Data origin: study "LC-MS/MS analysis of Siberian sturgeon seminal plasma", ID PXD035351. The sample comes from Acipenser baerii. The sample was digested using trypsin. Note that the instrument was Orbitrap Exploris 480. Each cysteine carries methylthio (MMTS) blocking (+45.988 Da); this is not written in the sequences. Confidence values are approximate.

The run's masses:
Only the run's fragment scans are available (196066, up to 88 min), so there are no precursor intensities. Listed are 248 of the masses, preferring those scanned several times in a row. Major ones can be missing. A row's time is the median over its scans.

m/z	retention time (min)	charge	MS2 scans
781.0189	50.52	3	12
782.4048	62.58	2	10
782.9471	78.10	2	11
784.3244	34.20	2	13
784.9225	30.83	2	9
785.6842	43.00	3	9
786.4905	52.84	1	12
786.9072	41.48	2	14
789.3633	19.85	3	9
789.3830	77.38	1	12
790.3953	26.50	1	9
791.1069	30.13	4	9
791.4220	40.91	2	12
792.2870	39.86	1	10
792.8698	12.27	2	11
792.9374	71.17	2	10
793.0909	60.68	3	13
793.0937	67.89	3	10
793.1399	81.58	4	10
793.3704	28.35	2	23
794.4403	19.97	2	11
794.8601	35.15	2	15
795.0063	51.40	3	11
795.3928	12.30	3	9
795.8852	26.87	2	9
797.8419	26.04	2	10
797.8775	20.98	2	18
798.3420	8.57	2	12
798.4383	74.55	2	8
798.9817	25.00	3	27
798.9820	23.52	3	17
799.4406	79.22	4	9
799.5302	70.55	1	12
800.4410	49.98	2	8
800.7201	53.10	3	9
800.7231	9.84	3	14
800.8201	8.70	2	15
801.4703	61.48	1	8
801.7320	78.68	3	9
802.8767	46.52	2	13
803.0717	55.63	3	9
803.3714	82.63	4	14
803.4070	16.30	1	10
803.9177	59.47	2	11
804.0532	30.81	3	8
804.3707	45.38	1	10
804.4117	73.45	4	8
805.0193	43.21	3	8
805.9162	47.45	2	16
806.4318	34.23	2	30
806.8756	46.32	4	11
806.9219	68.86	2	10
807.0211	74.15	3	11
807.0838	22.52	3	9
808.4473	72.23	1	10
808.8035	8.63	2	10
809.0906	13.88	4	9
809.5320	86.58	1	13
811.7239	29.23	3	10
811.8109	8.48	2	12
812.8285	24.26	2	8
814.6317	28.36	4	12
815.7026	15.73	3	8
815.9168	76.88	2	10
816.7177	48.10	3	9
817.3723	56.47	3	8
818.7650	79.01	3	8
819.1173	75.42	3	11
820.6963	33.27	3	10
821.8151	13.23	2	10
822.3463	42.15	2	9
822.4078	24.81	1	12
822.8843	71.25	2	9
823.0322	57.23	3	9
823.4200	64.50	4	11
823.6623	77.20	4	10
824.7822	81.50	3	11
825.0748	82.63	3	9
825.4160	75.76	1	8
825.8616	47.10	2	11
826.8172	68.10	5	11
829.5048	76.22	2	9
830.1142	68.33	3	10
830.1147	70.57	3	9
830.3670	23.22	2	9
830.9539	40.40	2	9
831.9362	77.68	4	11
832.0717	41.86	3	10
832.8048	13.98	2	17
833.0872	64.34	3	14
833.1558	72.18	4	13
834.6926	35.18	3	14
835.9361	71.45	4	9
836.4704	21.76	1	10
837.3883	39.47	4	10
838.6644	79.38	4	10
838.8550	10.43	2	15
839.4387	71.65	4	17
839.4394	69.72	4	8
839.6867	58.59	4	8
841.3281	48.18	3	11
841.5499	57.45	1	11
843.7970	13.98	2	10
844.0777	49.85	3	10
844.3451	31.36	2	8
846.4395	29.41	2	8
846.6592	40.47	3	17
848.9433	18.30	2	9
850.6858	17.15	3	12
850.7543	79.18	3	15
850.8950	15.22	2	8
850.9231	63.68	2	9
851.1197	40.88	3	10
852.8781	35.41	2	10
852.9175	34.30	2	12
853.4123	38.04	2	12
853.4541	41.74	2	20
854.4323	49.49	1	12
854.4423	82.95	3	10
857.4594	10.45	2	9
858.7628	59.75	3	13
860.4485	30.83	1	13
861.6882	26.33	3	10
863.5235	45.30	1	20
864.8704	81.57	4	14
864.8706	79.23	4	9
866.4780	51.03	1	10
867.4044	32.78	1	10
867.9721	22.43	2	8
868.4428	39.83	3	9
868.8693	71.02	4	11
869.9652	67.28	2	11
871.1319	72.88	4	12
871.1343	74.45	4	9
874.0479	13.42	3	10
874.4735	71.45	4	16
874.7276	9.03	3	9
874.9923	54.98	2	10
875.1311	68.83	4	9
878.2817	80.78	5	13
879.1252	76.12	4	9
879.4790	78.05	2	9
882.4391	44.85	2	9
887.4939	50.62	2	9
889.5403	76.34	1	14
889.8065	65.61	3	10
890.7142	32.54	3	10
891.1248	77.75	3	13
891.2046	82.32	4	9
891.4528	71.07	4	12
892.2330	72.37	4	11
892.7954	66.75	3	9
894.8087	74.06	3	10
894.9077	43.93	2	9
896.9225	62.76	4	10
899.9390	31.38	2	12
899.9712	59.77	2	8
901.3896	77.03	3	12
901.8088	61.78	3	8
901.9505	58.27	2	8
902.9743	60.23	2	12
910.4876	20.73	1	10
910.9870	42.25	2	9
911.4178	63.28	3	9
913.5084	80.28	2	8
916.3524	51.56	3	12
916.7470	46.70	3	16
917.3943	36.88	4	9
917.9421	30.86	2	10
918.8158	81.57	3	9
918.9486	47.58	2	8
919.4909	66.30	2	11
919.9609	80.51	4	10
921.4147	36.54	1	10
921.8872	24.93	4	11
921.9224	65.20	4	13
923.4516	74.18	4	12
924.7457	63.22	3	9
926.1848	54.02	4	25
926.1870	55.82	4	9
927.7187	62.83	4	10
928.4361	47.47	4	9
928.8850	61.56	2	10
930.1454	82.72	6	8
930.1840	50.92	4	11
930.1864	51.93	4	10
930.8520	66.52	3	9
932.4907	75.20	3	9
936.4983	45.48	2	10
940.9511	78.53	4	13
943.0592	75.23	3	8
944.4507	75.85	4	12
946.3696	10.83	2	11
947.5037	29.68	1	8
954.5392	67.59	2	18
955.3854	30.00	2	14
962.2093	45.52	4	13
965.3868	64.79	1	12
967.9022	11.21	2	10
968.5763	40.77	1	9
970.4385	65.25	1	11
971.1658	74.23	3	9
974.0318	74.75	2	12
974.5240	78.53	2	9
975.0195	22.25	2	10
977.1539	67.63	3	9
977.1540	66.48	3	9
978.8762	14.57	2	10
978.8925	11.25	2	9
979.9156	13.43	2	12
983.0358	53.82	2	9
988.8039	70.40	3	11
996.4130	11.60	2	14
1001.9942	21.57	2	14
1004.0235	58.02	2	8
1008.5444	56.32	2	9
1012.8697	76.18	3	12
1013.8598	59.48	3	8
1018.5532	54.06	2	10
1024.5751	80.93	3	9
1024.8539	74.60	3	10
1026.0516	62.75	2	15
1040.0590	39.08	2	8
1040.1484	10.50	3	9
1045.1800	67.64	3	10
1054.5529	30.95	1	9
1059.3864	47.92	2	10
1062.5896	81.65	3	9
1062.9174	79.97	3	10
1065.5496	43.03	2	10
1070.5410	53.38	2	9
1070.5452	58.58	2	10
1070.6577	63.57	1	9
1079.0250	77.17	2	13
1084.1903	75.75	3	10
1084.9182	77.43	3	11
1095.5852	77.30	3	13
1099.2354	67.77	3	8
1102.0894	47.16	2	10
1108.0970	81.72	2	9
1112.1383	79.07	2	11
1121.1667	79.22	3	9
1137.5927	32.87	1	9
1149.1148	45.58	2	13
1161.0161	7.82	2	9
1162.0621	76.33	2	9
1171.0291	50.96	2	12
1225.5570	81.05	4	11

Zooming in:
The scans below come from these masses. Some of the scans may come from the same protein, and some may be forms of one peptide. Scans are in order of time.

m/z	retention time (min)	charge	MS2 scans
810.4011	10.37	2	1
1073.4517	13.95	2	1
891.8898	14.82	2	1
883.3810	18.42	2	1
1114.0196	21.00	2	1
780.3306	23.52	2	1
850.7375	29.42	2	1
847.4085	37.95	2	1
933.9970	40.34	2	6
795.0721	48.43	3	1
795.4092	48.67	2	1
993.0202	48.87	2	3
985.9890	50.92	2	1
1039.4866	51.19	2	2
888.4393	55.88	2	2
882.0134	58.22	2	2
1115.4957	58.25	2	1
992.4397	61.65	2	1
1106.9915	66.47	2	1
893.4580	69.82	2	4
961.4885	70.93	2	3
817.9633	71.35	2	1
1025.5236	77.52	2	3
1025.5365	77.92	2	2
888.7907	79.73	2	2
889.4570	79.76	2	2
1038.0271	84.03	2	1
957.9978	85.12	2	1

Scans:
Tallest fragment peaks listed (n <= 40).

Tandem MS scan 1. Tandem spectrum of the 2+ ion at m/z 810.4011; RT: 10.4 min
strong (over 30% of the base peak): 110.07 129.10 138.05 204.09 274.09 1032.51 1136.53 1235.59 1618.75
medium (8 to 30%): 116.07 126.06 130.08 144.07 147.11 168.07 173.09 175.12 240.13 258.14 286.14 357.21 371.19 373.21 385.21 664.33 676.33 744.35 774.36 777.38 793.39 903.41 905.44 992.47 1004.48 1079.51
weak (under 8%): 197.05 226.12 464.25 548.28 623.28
Fragment annotation: 175.12 -> y1, 548.28 -> y5, 676.33 -> y6, 777.38 -> y7, 905.44 -> y9, 992.47 -> y10, 1079.51 -> y11, 1136.53 -> y12, 1235.59 -> y13, 286.14 -> b3, 385.21 -> b4, 258.14 -> a3, 357.21 -> a4
Ranked matches:
1) IGDVVGSSGATQQTSGR [very high, 99%]

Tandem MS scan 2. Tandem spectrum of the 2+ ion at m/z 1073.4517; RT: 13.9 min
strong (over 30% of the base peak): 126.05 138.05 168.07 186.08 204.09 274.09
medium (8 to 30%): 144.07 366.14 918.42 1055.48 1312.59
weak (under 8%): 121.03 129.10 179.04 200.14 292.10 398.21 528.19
Fragment annotation: 1055.48 -> y9, 1312.59 -> y11
Ranked matches:
1) GFSCHKQEQQGYNTDTTR [low, 60%]

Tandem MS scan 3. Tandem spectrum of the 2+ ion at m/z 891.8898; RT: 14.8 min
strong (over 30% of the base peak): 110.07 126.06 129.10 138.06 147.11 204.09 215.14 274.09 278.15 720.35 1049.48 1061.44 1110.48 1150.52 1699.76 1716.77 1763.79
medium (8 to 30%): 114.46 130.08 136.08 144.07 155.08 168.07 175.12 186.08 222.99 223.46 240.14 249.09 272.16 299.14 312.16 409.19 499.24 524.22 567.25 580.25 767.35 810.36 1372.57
Fragment annotation: 147.11 -> y1, 278.15 -> y2, 409.19 -> y3, 524.22 -> y4, 720.35 -> y6, 1049.48 -> y10, 1150.52 -> y11, 249.09 -> b2, 1061.44 -> b11, 1372.57 -> b14, 129.10 -> y1-H2O, 567.25 -> y11-NH3 2+, 312.16 -> internal PVD, 110.07 -> imm. H
Ranked matches:
1) TM(+15.99)SGTHTGGQSPVDMMK picked at isotope +2 [very high, 98%]

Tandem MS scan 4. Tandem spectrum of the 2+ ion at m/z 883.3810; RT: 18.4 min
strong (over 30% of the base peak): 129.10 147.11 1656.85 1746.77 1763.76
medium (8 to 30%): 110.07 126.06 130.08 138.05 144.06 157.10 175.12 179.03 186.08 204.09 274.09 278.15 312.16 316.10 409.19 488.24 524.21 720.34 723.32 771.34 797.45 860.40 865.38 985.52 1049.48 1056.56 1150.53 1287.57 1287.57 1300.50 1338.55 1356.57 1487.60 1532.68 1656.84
Fragment annotation: 278.15 -> y2, 409.19 -> y3, 524.21 -> y4, 720.34 -> y6, 1049.48 -> y10, 1150.53 -> y11, 1287.57 -> y12, 723.32 -> y14 2+, 1532.68 -> y15, 1356.57 -> b14, 1487.60 -> b15, 129.10 -> y1-H2O, 1338.55 -> b14-H2O, 110.07 -> imm. H
Ranked matches:
1) TMSGTHTGGQSPVDMMK picked at isotope +1 [high, 90%]

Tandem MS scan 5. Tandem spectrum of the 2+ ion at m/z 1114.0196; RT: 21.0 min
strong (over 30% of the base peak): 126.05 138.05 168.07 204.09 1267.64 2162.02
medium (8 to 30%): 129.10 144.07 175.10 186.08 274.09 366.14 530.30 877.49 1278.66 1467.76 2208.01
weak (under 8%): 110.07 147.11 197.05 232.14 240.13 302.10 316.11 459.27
Fragment annotation: 232.14 -> y2, 459.27 -> y4, 530.30 -> y5, 877.49 -> y8, 1267.64 -> y12, 1467.76 -> y14, 110.07 -> imm. H
Ranked matches:
1) (-17.03)-QM(+15.99)EKDETVSESSPHIANIGR [high, 90%]

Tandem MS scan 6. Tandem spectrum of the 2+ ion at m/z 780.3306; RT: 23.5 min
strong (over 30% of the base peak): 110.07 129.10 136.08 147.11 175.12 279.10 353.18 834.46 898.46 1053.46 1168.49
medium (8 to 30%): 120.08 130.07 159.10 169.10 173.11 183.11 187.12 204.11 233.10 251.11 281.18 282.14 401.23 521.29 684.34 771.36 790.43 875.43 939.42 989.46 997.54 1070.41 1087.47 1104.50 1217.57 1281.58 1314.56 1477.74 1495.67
Fragment annotation: 147.11 -> y1, 790.43 -> y7, 939.42 -> y8, 1053.46 -> y9, 1168.49 -> y10, 1281.58 -> y11, 279.10 -> b2, 1070.41 -> b9, 989.46 -> y9-CH4SO, 1104.50 -> y10-CH4SO, 1217.57 -> y11-CH4SO, 136.08 -> imm. Y
Ranked matches:
1) YDLDNCGSRPM(+15.99)VK [high, 95%]

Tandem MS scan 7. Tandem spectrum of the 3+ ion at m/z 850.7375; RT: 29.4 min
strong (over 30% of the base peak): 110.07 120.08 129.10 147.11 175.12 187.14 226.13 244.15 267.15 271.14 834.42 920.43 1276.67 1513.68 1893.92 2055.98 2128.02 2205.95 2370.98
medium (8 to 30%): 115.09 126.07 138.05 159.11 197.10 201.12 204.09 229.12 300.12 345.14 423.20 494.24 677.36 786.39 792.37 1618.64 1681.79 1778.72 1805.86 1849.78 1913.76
Fragment annotation: 147.11 -> y1, 677.36 -> y7, 792.37 -> y8, 920.43 -> y9, 1893.92 -> y19, 2128.02 -> y21, 423.20 -> b3, 494.24 -> b4, 267.15 -> a2, 345.14 -> internal QDT, 120.08 -> imm. F
Ranked matches:
1) FFQAYSESGSKGEVLQDTSSSAPK [high, 90%]

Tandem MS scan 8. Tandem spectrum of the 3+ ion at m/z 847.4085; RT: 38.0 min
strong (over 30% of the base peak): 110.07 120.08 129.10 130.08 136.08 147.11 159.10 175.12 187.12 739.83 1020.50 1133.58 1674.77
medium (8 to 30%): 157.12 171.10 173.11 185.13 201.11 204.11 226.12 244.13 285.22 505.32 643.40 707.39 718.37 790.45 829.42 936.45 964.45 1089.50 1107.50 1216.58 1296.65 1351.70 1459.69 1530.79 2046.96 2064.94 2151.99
Fragment annotation: 175.12 -> y1, 790.45 -> y8, 1020.50 -> y10, 1133.58 -> y11, 1296.65 -> y12, 964.45 -> y17 2+, 2151.99 -> y19, 1107.50 -> b10, 2064.94 -> b19, 2046.96 -> y18-H2O, 1089.50 -> b10-H2O, 110.07 -> imm. H, 120.08 -> imm. F, 136.08 -> imm. Y
Ranked matches:
1) GLFASHYTETHYLDDGSAVTVTR [high, 90%]

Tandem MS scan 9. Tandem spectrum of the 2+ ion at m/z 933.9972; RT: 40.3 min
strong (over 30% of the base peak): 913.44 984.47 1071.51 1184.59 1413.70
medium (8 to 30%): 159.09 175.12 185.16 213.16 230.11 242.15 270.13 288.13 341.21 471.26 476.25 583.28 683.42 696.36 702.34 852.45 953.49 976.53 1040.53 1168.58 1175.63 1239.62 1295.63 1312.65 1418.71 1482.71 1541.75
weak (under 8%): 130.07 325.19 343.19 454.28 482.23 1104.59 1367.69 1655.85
Fragment annotation: 175.12 -> y1, 476.25 -> y4, 702.34 -> y6, 913.44 -> y8, 984.47 -> y9, 1071.51 -> y10, 1184.59 -> y11, 1312.65 -> y12, 1413.70 -> y13, 1541.75 -> y15, 213.16 -> b2, 1295.63 -> y12-NH3, 185.16 -> a2, 230.11 -> internal TQ, 242.15 -> internal QL
Ranked matches:
1) IVIGATQLSAPNPETAQ(+0.98)R [high, 95%]

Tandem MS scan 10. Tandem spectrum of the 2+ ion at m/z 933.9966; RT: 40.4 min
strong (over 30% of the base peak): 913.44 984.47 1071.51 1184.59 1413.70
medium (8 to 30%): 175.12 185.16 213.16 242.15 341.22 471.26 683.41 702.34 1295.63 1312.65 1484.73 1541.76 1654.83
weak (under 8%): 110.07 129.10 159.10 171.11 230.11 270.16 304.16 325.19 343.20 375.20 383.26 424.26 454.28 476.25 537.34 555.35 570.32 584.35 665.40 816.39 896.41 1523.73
Same precursor as scan 9 and at about the same time. The peaks in common include that scan's y6, y8, y9, y10, y11, y12, y13 and y15.
Fragment annotation: 175.12 -> y1, 304.16 -> y2, 375.20 -> y3, 476.25 -> y4, 702.34 -> y6, 816.39 -> y7, 913.44 -> y8, 984.47 -> y9, 1071.51 -> y10, 1184.59 -> y11, 1312.65 -> y12, 1413.70 -> y13, 1484.73 -> y14, 1541.76 -> y15, 1654.83 -> y16, 213.16 -> b2, 383.26 -> b4, 555.35 -> b6, 683.41 -> b7, 896.41 -> y8-NH3, 1295.63 -> y12-NH3, 1523.73 -> y15-H2O, 537.34 -> b6-H2O, 665.40 -> b7-H2O, 230.11 -> internal TQ, 242.15 -> internal QL, 341.22 -> internal VIGA, 343.20 -> internal TQL
Ranked matches:
1) IVIGATQLSAPNPETAQ(+0.98)R [very high, 99%]

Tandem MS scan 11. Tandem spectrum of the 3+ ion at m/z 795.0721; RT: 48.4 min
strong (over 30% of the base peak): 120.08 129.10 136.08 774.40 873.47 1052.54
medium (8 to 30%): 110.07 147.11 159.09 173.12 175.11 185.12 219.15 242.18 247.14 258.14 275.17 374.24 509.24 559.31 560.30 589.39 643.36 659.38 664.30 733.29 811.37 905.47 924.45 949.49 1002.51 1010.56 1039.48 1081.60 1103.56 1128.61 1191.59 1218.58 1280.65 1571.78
Fragment annotation: 147.11 -> y1, 275.17 -> y2, 374.24 -> y3, 560.30 -> y5, 659.38 -> y6, 774.40 -> y7, 873.47 -> y8, 1002.51 -> y9, 1103.56 -> y10, 1218.58 -> y11, 905.47 -> b9, 1052.54 -> b10, 1280.65 -> b12, 258.14 -> y2-NH3, 120.08 -> imm. F, 136.08 -> imm. Y
Ranked matches:
1) LKPGSTYSAFIDTEVDVGEVQK [very high, 99%]

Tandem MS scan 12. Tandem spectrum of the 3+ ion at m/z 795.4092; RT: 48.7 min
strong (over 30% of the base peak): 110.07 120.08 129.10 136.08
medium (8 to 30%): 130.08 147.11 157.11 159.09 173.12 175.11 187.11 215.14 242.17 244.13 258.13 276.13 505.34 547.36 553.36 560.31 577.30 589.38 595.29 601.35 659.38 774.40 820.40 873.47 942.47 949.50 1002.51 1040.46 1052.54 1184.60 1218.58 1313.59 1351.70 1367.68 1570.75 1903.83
Fragment annotation: 147.11 -> y1, 560.31 -> y5, 659.38 -> y6, 774.40 -> y7, 873.47 -> y8, 1002.51 -> y9, 1218.58 -> y11, 1052.54 -> b10, 120.08 -> imm. F, 136.08 -> imm. Y
Ranked matches:
1) LKPGSTYSAFIDTEVDVGEVQK picked at isotope +1 [high, 90%]

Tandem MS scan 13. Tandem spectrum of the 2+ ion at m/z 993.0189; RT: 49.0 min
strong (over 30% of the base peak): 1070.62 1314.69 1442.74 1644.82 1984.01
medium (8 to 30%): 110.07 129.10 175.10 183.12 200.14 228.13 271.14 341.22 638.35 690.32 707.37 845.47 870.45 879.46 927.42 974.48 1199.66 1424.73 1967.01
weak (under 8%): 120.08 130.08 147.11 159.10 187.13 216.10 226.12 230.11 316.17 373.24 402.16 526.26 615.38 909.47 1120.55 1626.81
Fragment annotation: 147.11 -> y1, 1644.82 -> y15, 879.46 -> y16 2+, 228.13 -> b2, 341.22 -> b3, 1424.73 -> b13, 1626.81 -> y15-H2O, 870.45 -> y16-H2O 2+, 200.14 -> a2
Ranked matches:
1) NIIASYNKYAGKTVDEAK [low, 60%]

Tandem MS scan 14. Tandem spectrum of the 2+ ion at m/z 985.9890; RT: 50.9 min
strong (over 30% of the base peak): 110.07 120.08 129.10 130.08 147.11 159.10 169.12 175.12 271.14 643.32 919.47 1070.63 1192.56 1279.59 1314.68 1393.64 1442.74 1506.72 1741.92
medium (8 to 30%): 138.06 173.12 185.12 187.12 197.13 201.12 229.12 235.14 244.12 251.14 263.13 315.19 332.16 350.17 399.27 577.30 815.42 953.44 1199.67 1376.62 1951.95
Fragment annotation: 175.12 -> y1, 643.32 -> y6, 919.47 -> y8, 1192.56 -> y11, 1279.59 -> y12, 1393.64 -> y13, 1506.72 -> y14, 350.17 -> b3, 1376.62 -> y13-NH3, 332.16 -> b3-H2O
Ranked matches:
1) VYSLLNSGSEYLPAGQDR picked at isotope +2 [high, 90%]

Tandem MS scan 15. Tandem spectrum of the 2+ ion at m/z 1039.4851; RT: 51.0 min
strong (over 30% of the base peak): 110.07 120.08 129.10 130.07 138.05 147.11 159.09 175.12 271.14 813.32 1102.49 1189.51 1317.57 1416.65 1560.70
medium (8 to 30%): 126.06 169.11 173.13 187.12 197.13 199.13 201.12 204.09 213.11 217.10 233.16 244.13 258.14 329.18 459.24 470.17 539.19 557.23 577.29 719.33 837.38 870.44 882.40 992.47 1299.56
Fragment annotation: 719.33 -> y6, 882.40 -> y7, 1102.49 -> y9, 1189.51 -> y10, 1317.57 -> y11, 1416.65 -> y12, 1560.70 -> y14, 1299.56 -> y11-H2O, 120.08 -> imm. F, 159.09 -> imm. W
Ranked matches:
1) LFWAGSVQSGYYSEQEAR [high, 90%]

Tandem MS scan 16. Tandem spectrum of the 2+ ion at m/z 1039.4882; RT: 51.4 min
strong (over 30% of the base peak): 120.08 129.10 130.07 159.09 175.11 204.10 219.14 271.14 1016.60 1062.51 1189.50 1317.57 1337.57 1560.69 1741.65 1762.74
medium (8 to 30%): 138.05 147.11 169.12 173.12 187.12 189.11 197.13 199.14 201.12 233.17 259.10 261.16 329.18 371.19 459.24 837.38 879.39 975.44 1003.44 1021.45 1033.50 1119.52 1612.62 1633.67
The same precursor as scan 15 and at about the same time. Shared peaks include scan 15's y10, y11 and y14.
Fragment annotation: 1189.50 -> y10, 1317.57 -> y11, 1560.69 -> y14, 261.16 -> b2, 1033.50 -> b10, 233.17 -> a2, 120.08 -> imm. F, 159.09 -> imm. W
Ranked matches:
1) LFWAGSVQSGYYSEQEAR [high, 90%]

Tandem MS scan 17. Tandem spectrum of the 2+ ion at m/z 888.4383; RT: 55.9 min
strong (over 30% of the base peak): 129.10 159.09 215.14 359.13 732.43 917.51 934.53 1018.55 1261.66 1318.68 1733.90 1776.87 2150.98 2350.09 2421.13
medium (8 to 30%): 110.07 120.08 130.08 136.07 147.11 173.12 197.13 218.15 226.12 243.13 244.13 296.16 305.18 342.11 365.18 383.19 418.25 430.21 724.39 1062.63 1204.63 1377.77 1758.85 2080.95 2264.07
Fragment annotation: 147.11 -> y1, 305.18 -> y3, 732.43 -> y8, 917.51 -> y10, 1018.55 -> y11, 1204.63 -> y12, 1261.66 -> y13, 1318.68 -> y14, 359.13 -> b3, 159.09 -> imm. W
Ranked matches:
1) WGDVGGWTGQGGSLLGTK [very high, 99%]

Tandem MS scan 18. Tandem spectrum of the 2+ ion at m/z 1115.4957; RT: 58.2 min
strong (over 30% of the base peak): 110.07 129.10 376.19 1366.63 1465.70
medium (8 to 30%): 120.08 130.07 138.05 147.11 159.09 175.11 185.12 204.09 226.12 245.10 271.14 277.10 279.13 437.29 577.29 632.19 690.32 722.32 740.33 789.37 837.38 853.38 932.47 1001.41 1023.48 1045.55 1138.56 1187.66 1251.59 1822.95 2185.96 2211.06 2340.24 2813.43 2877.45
Fragment annotation: 147.11 -> y1, 690.32 -> y5, 789.37 -> y6, 1023.48 -> y8, 1251.59 -> y10, 1366.63 -> y11, 1465.70 -> y12, 129.10 -> y1-H2O, 632.19 -> b5-H2O, 110.07 -> imm. H, 120.08 -> imm. F
Ranked matches:
1) EM(+15.99)EEDIVDLDSFVDQHYK picked at isotope +2 [high, 90%]

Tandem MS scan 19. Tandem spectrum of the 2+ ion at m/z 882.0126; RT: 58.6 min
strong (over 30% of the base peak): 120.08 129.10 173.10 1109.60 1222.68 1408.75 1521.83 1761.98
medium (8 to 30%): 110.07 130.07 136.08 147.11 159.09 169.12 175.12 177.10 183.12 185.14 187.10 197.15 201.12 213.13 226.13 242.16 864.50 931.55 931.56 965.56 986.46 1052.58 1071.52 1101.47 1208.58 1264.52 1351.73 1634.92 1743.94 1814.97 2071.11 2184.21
Fragment annotation: 175.12 -> y1, 864.50 -> y8, 1052.58 -> y10, 1109.60 -> y11, 1222.68 -> y12, 1351.73 -> y13, 1408.75 -> y14, 1521.83 -> y15, 1634.92 -> y16, 120.08 -> imm. F
Ranked matches:
1) KLLGELGSTSIATLGFR [very high, 99%]

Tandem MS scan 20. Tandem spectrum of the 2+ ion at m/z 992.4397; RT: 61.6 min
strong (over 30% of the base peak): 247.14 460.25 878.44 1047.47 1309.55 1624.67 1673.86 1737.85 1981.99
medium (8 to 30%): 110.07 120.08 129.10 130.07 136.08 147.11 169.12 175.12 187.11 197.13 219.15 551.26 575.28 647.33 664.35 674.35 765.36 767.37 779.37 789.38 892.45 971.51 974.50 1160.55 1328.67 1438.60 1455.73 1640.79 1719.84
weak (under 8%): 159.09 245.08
Fragment annotation: 175.12 -> y1, 460.25 -> y4, 575.28 -> y5, 674.35 -> y6, 789.38 -> y7, 1047.47 -> y11, 1160.55 -> y12, 1309.55 -> y13, 1438.60 -> y14, 1624.67 -> y16, 247.14 -> b2, 219.15 -> a2, 120.08 -> imm. F
Ranked matches:
1) VFIGEECIGGGSDVDGLDR [very high, 99%]

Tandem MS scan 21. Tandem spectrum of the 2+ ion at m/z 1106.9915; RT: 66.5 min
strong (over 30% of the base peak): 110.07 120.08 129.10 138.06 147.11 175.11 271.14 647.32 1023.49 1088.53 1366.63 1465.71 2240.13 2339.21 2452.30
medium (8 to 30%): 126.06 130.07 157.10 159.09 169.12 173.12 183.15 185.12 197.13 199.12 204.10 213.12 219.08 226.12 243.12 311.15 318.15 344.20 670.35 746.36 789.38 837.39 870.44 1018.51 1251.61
Fragment annotation: 147.11 -> y1, 789.38 -> y6, 1023.49 -> y8, 1251.61 -> y10, 1366.63 -> y11, 1465.71 -> y12, 110.07 -> imm. H, 120.08 -> imm. F
Ranked matches:
1) EMEEDIVDLDSFVDQHYK picked at isotope +1 [high, 85%]

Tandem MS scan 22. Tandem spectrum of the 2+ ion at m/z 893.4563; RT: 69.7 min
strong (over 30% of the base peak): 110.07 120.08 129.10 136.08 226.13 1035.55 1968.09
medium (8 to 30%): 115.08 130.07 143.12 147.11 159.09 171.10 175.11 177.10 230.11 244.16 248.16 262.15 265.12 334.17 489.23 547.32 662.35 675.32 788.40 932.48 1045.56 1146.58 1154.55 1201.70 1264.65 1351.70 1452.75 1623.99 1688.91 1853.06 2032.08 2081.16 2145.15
Fragment annotation: 147.11 -> y1, 248.16 -> y2, 547.32 -> y4, 662.35 -> y5, 1035.55 -> y8, 1264.65 -> y10, 1351.70 -> y11, 1452.75 -> y12, 1146.58 -> y9-NH3, 143.12 -> a2, 489.23 -> internal PYLD, 675.32 -> internal PYLDW, 788.40 -> internal PYLDWI, 136.08 -> imm. Y, 159.09 -> imm. W
Ranked matches:
1) GIYTSTQPYLDWITK [very high, 99%]

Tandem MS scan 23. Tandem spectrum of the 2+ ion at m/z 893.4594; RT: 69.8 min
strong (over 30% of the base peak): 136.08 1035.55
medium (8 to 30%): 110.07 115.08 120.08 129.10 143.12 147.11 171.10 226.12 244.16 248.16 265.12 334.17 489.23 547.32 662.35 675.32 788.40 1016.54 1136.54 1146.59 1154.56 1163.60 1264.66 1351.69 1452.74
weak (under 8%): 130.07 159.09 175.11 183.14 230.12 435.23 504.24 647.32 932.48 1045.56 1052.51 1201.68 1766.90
Same precursor as scan 22 and at about the same time. The peaks in common include scan 22's y1, y2, y4, y5, y8, y10, y11 and y12.
Fragment annotation: 147.11 -> y1, 248.16 -> y2, 547.32 -> y4, 662.35 -> y5, 1035.55 -> y8, 1163.60 -> y9, 1264.66 -> y10, 1351.69 -> y11, 1452.74 -> y12, 334.17 -> b3, 435.23 -> b4, 1146.59 -> y9-NH3, 504.24 -> b5-H2O, 143.12 -> a2, 230.12 -> internal TQ, 265.12 -> internal YT, 675.32 -> internal PYLDW, 788.40 -> internal PYLDWI, 136.08 -> imm. Y, 159.09 -> imm. W
Ranked matches:
1) GIYTSTQPYLDWITK [very high, 99%]

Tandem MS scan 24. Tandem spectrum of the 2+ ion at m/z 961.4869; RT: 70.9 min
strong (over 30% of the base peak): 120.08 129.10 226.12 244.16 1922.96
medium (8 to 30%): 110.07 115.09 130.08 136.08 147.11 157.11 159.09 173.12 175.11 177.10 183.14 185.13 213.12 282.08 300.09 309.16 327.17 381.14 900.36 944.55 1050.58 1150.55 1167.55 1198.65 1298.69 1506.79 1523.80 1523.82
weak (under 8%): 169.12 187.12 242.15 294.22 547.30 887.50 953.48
Fragment annotation: no ion series assigned
Ranked matches: not identified

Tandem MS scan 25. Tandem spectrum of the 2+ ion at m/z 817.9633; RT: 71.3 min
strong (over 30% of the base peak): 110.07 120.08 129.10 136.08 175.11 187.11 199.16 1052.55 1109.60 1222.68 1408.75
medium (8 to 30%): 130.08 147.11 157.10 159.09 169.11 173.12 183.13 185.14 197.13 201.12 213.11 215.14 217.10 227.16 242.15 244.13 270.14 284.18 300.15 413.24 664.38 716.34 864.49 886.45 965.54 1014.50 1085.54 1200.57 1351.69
Against scan 19, this peptide measures about 128.10 Da lighter. Recurring here: that scan's y8, y11, y12 and y14.
Fragment annotation: 664.38 -> y6, 864.49 -> y8, 965.54 -> y9, 1109.60 -> y11, 1222.68 -> y12, 1408.75 -> y14, 413.24 -> b4, 120.08 -> imm. F
Ranked matches:
1) LLGELGSTSIATLGFR [high, 90%]

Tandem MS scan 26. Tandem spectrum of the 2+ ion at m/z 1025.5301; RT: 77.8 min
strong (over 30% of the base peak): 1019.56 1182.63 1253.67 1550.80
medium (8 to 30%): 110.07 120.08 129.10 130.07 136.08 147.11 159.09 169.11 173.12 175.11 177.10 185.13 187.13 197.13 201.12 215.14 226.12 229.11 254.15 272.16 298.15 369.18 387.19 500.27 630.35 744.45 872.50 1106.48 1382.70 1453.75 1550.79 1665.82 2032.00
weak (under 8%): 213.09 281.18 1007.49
Fragment annotation: 872.50 -> y8, 1019.56 -> y9, 1182.63 -> y10, 1253.67 -> y11, 1382.70 -> y12, 1453.75 -> y13, 1550.80 -> y14, 1665.82 -> y15, 215.14 -> b2, 272.16 -> b3, 500.27 -> b5, 197.13 -> b2-H2O, 254.15 -> b3-H2O, 369.18 -> internal PAEA, 120.08 -> imm. F, 136.08 -> imm. Y
Ranked matches:
1) ITGLDPAEAYFQNAATLVR [very high, 99%]

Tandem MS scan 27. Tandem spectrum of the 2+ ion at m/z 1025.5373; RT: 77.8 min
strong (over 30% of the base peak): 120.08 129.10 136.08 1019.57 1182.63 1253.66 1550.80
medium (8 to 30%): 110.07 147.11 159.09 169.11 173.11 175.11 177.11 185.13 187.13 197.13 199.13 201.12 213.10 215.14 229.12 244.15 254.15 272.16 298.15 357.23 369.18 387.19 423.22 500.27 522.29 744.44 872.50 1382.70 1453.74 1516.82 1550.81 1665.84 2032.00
Same precursor as scan 26 and at about the same time. Recurring here: that scan's y8, y9, y10, y11, y12, y13, y14 and y15.
Fragment annotation: 744.44 -> y7, 872.50 -> y8, 1019.57 -> y9, 1182.63 -> y10, 1253.66 -> y11, 1382.70 -> y12, 1453.74 -> y13, 1550.80 -> y14, 1665.84 -> y15, 215.14 -> b2, 272.16 -> b3, 500.27 -> b5, 197.13 -> b2-H2O, 254.15 -> b3-H2O, 229.12 -> internal LD, 369.18 -> internal PAEA, 387.19 -> internal TGLD, 120.08 -> imm. F, 136.08 -> imm. Y
Ranked matches:
1) ITGLDPAEAYFQNAATLVR [very high, 99%]

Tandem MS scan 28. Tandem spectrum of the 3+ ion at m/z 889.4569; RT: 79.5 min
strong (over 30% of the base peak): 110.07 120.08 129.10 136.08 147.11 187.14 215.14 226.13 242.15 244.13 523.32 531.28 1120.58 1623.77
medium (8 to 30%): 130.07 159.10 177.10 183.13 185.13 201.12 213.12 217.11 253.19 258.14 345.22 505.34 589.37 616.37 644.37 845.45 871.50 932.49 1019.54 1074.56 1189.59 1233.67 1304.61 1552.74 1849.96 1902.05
Fragment annotation: 845.45 -> y7, 1074.56 -> y10, 1189.59 -> y11, 1304.61 -> y12, 1552.74 -> y14, 1623.77 -> y15, 1849.96 -> y17, 215.14 -> b2, 120.08 -> imm. F
Ranked matches:
1) TIQDGTVVLIATFDDGATKLNDEAR picked at isotope +3 [high, 85%]
2) TIQ(+0.98)DGTVVLIATFDDGATKLNDEAR picked at isotope +2 [very low, 5%]
Deamidation and a 13C precursor both add about 1 Da.

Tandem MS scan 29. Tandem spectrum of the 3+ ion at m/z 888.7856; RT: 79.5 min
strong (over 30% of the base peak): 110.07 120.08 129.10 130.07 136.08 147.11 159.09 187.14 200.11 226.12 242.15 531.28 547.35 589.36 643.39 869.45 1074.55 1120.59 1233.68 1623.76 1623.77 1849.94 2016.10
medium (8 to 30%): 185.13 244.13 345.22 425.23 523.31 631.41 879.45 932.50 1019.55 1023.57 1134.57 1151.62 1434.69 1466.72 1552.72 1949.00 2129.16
Fragment annotation: 1074.55 -> y10, 1552.72 -> y14, 1623.76 -> y15, 1849.94 -> y17, 1949.00 -> y18, 1023.57 -> b10-NH3, 120.08 -> imm. F
Ranked matches:
1) TIQDGTVVLIATFDDGATKLNDEAR picked at isotope +1 [low, 50%]
2) TIQ(+0.98)DGTVVLIATFDDGATKLNDEAR [very low, 10%]
Deamidation and a 13C precursor both add about 1 Da.

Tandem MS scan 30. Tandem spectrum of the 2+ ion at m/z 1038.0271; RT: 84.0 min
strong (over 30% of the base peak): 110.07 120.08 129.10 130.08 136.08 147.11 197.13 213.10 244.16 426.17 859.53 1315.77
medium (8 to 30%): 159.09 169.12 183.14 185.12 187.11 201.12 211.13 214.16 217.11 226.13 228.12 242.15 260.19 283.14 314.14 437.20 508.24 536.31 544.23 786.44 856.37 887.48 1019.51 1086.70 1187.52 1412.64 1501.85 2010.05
Fragment annotation: 147.11 -> y1, 536.31 -> y4, 859.53 -> y7, 1086.70 -> y9, 1315.77 -> y12, 1501.85 -> y13, 426.17 -> b3, 283.14 -> a2, 120.08 -> imm. F, 136.08 -> imm. Y, 159.09 -> imm. W
Ranked matches:
1) FYDM(+15.99)WGGDVKPLIEFLK picked at isotope +1 [high, 90%]

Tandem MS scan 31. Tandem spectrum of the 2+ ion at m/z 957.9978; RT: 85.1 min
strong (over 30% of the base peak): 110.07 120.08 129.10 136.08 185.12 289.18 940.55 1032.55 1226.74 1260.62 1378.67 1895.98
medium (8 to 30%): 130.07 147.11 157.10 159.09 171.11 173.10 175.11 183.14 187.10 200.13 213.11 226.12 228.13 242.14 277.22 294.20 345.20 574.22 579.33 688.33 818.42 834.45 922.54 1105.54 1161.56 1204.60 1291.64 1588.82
Fragment annotation: 818.42 -> y7, 1161.56 -> y10, 1260.62 -> y11, 1588.82 -> y14, 228.13 -> b2, 159.09 -> imm. W
Ranked matches:
1) NIVSQIVDLDGIWEGTR [high, 90%]

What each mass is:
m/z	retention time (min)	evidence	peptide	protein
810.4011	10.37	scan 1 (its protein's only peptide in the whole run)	IGDVVGSSGATQQTSGR	Phospholipase A-2-activating protein (A0A444UBX7) (rests on one peptide)
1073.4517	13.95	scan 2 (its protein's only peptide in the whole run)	GFSCHKQEQQGYNTDTTR (uncertain)	Uncharacterized protein (A0A444UTJ5), if the peptide is right (rests on one peptide)
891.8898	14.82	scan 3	TM(+15.99)SGTHTGGQSPVDMMK picked at isotope +2	ACR
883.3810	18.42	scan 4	TMSGTHTGGQSPVDMMK picked at isotope +1	ACR
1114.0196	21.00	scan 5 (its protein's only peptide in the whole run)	(-17.03)-QM(+15.99)EKDETVSESSPHIANIGR	CAPZB (rests on one peptide)
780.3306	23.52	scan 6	YDLDNCGSRPM(+15.99)VK	ACR
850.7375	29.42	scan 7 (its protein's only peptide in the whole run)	FFQAYSESGSKGEVLQDTSSSAPK	QSOX1 (rests on one peptide)
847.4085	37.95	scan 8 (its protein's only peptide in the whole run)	GLFASHYTETHYLDDGSAVTVTR	Adam12 (rests on one peptide)
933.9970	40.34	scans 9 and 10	IVIGATQLSAPNPETAQ(+0.98)R	ACR
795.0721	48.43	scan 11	LKPGSTYSAFIDTEVDVGEVQK	Triacylglycerol lipase (A0AAD8D9P6)
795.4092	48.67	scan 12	LKPGSTYSAFIDTEVDVGEVQK picked at isotope +1	Triacylglycerol lipase (A0AAD8D9P6)
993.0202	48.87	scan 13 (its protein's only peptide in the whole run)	NIIASYNKYAGKTVDEAK (uncertain)	Unconventional myosin-VIIa (A0A444UDH3), if the peptide is right (rests on one peptide)
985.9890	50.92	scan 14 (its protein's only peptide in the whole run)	VYSLLNSGSEYLPAGQDR picked at isotope +2	Lysyl oxidase-like 1 (A0A444UC69) (rests on one peptide)
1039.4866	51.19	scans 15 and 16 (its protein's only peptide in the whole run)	LFWAGSVQSGYYSEQEAR	Melanoma-derived growth regulatory protein (A0A444UQR3) (rests on one peptide)
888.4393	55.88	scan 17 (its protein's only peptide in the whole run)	WGDVGGWTGQGGSLLGTK	PFKP (rests on one peptide)
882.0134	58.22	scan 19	KLLGELGSTSIATLGFR	Sortilin (A0A662YYD2)
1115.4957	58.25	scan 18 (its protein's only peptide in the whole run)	EM(+15.99)EEDIVDLDSFVDQHYK picked at isotope +2	QSOX1 (rests on one peptide)
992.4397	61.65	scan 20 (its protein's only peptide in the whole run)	VFIGEECIGGGSDVDGLDR	Glutaredoxin-1 (A0A662YMS6) (rests on one peptide)
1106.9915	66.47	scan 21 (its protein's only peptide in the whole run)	EMEEDIVDLDSFVDQHYK picked at isotope +1	QSOX1 (rests on one peptide)
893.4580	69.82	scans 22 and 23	GIYTSTQPYLDWITK	ACR
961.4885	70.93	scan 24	unlabelled	-
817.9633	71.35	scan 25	LLGELGSTSIATLGFR	Sortilin (A0A662YYD2)
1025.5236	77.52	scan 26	ITGLDPAEAYFQNAATLVR	Triacylglycerol lipase (A0AAD8D9P6)
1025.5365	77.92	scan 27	ITGLDPAEAYFQNAATLVR	Triacylglycerol lipase (A0AAD8D9P6)
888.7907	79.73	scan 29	TIQDGTVVLIATFDDGATKLNDEAR picked at isotope +1 (only a guess)	Sortilin (A0A662YYD2), if the peptide is right
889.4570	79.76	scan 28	TIQDGTVVLIATFDDGATKLNDEAR picked at isotope +3	Sortilin (A0A662YYD2)
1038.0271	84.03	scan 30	FYDM(+15.99)WGGDVKPLIEFLK picked at isotope +1	Sortilin (A0A662YYD2)
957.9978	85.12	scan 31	NIVSQIVDLDGIWEGTR	Triacylglycerol lipase (A0AAD8D9P6)

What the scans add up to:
- Scans 3, 4, 6, 9, 10, 22 and 23: 4 peptides of Acrosin (ACR, A0AAD8DDV6, Acipenser oxyrinchus). These scans cover residues 8-20, 85-102 and 251-282 of its 328 residues.
- Scans 7, 18 and 21: 2 peptides of Sulfhydryl oxidase (QSOX1, A0AAD8D7Y2, Acipenser oxyrinchus). These scans cover residues 135-158 and 659-676 of its 783 residues.
- Scans 11, 12, 26, 27 and 31: 3 peptides of Triacylglycerol lipase (AOXY_G12950, A0AAD8D9P6, Acipenser oxyrinchus). These scans cover residues 190-208, 258-274 and 395-416 of its 468 residues.
- Scans 19, 25, 28 and 30: 4 peptides of Sortilin (EOD39_8488, A0A662YYD2, Acipenser ruthenus). These scans cover residues 749-807 of its 855 residues. Scan 29 may belong here too.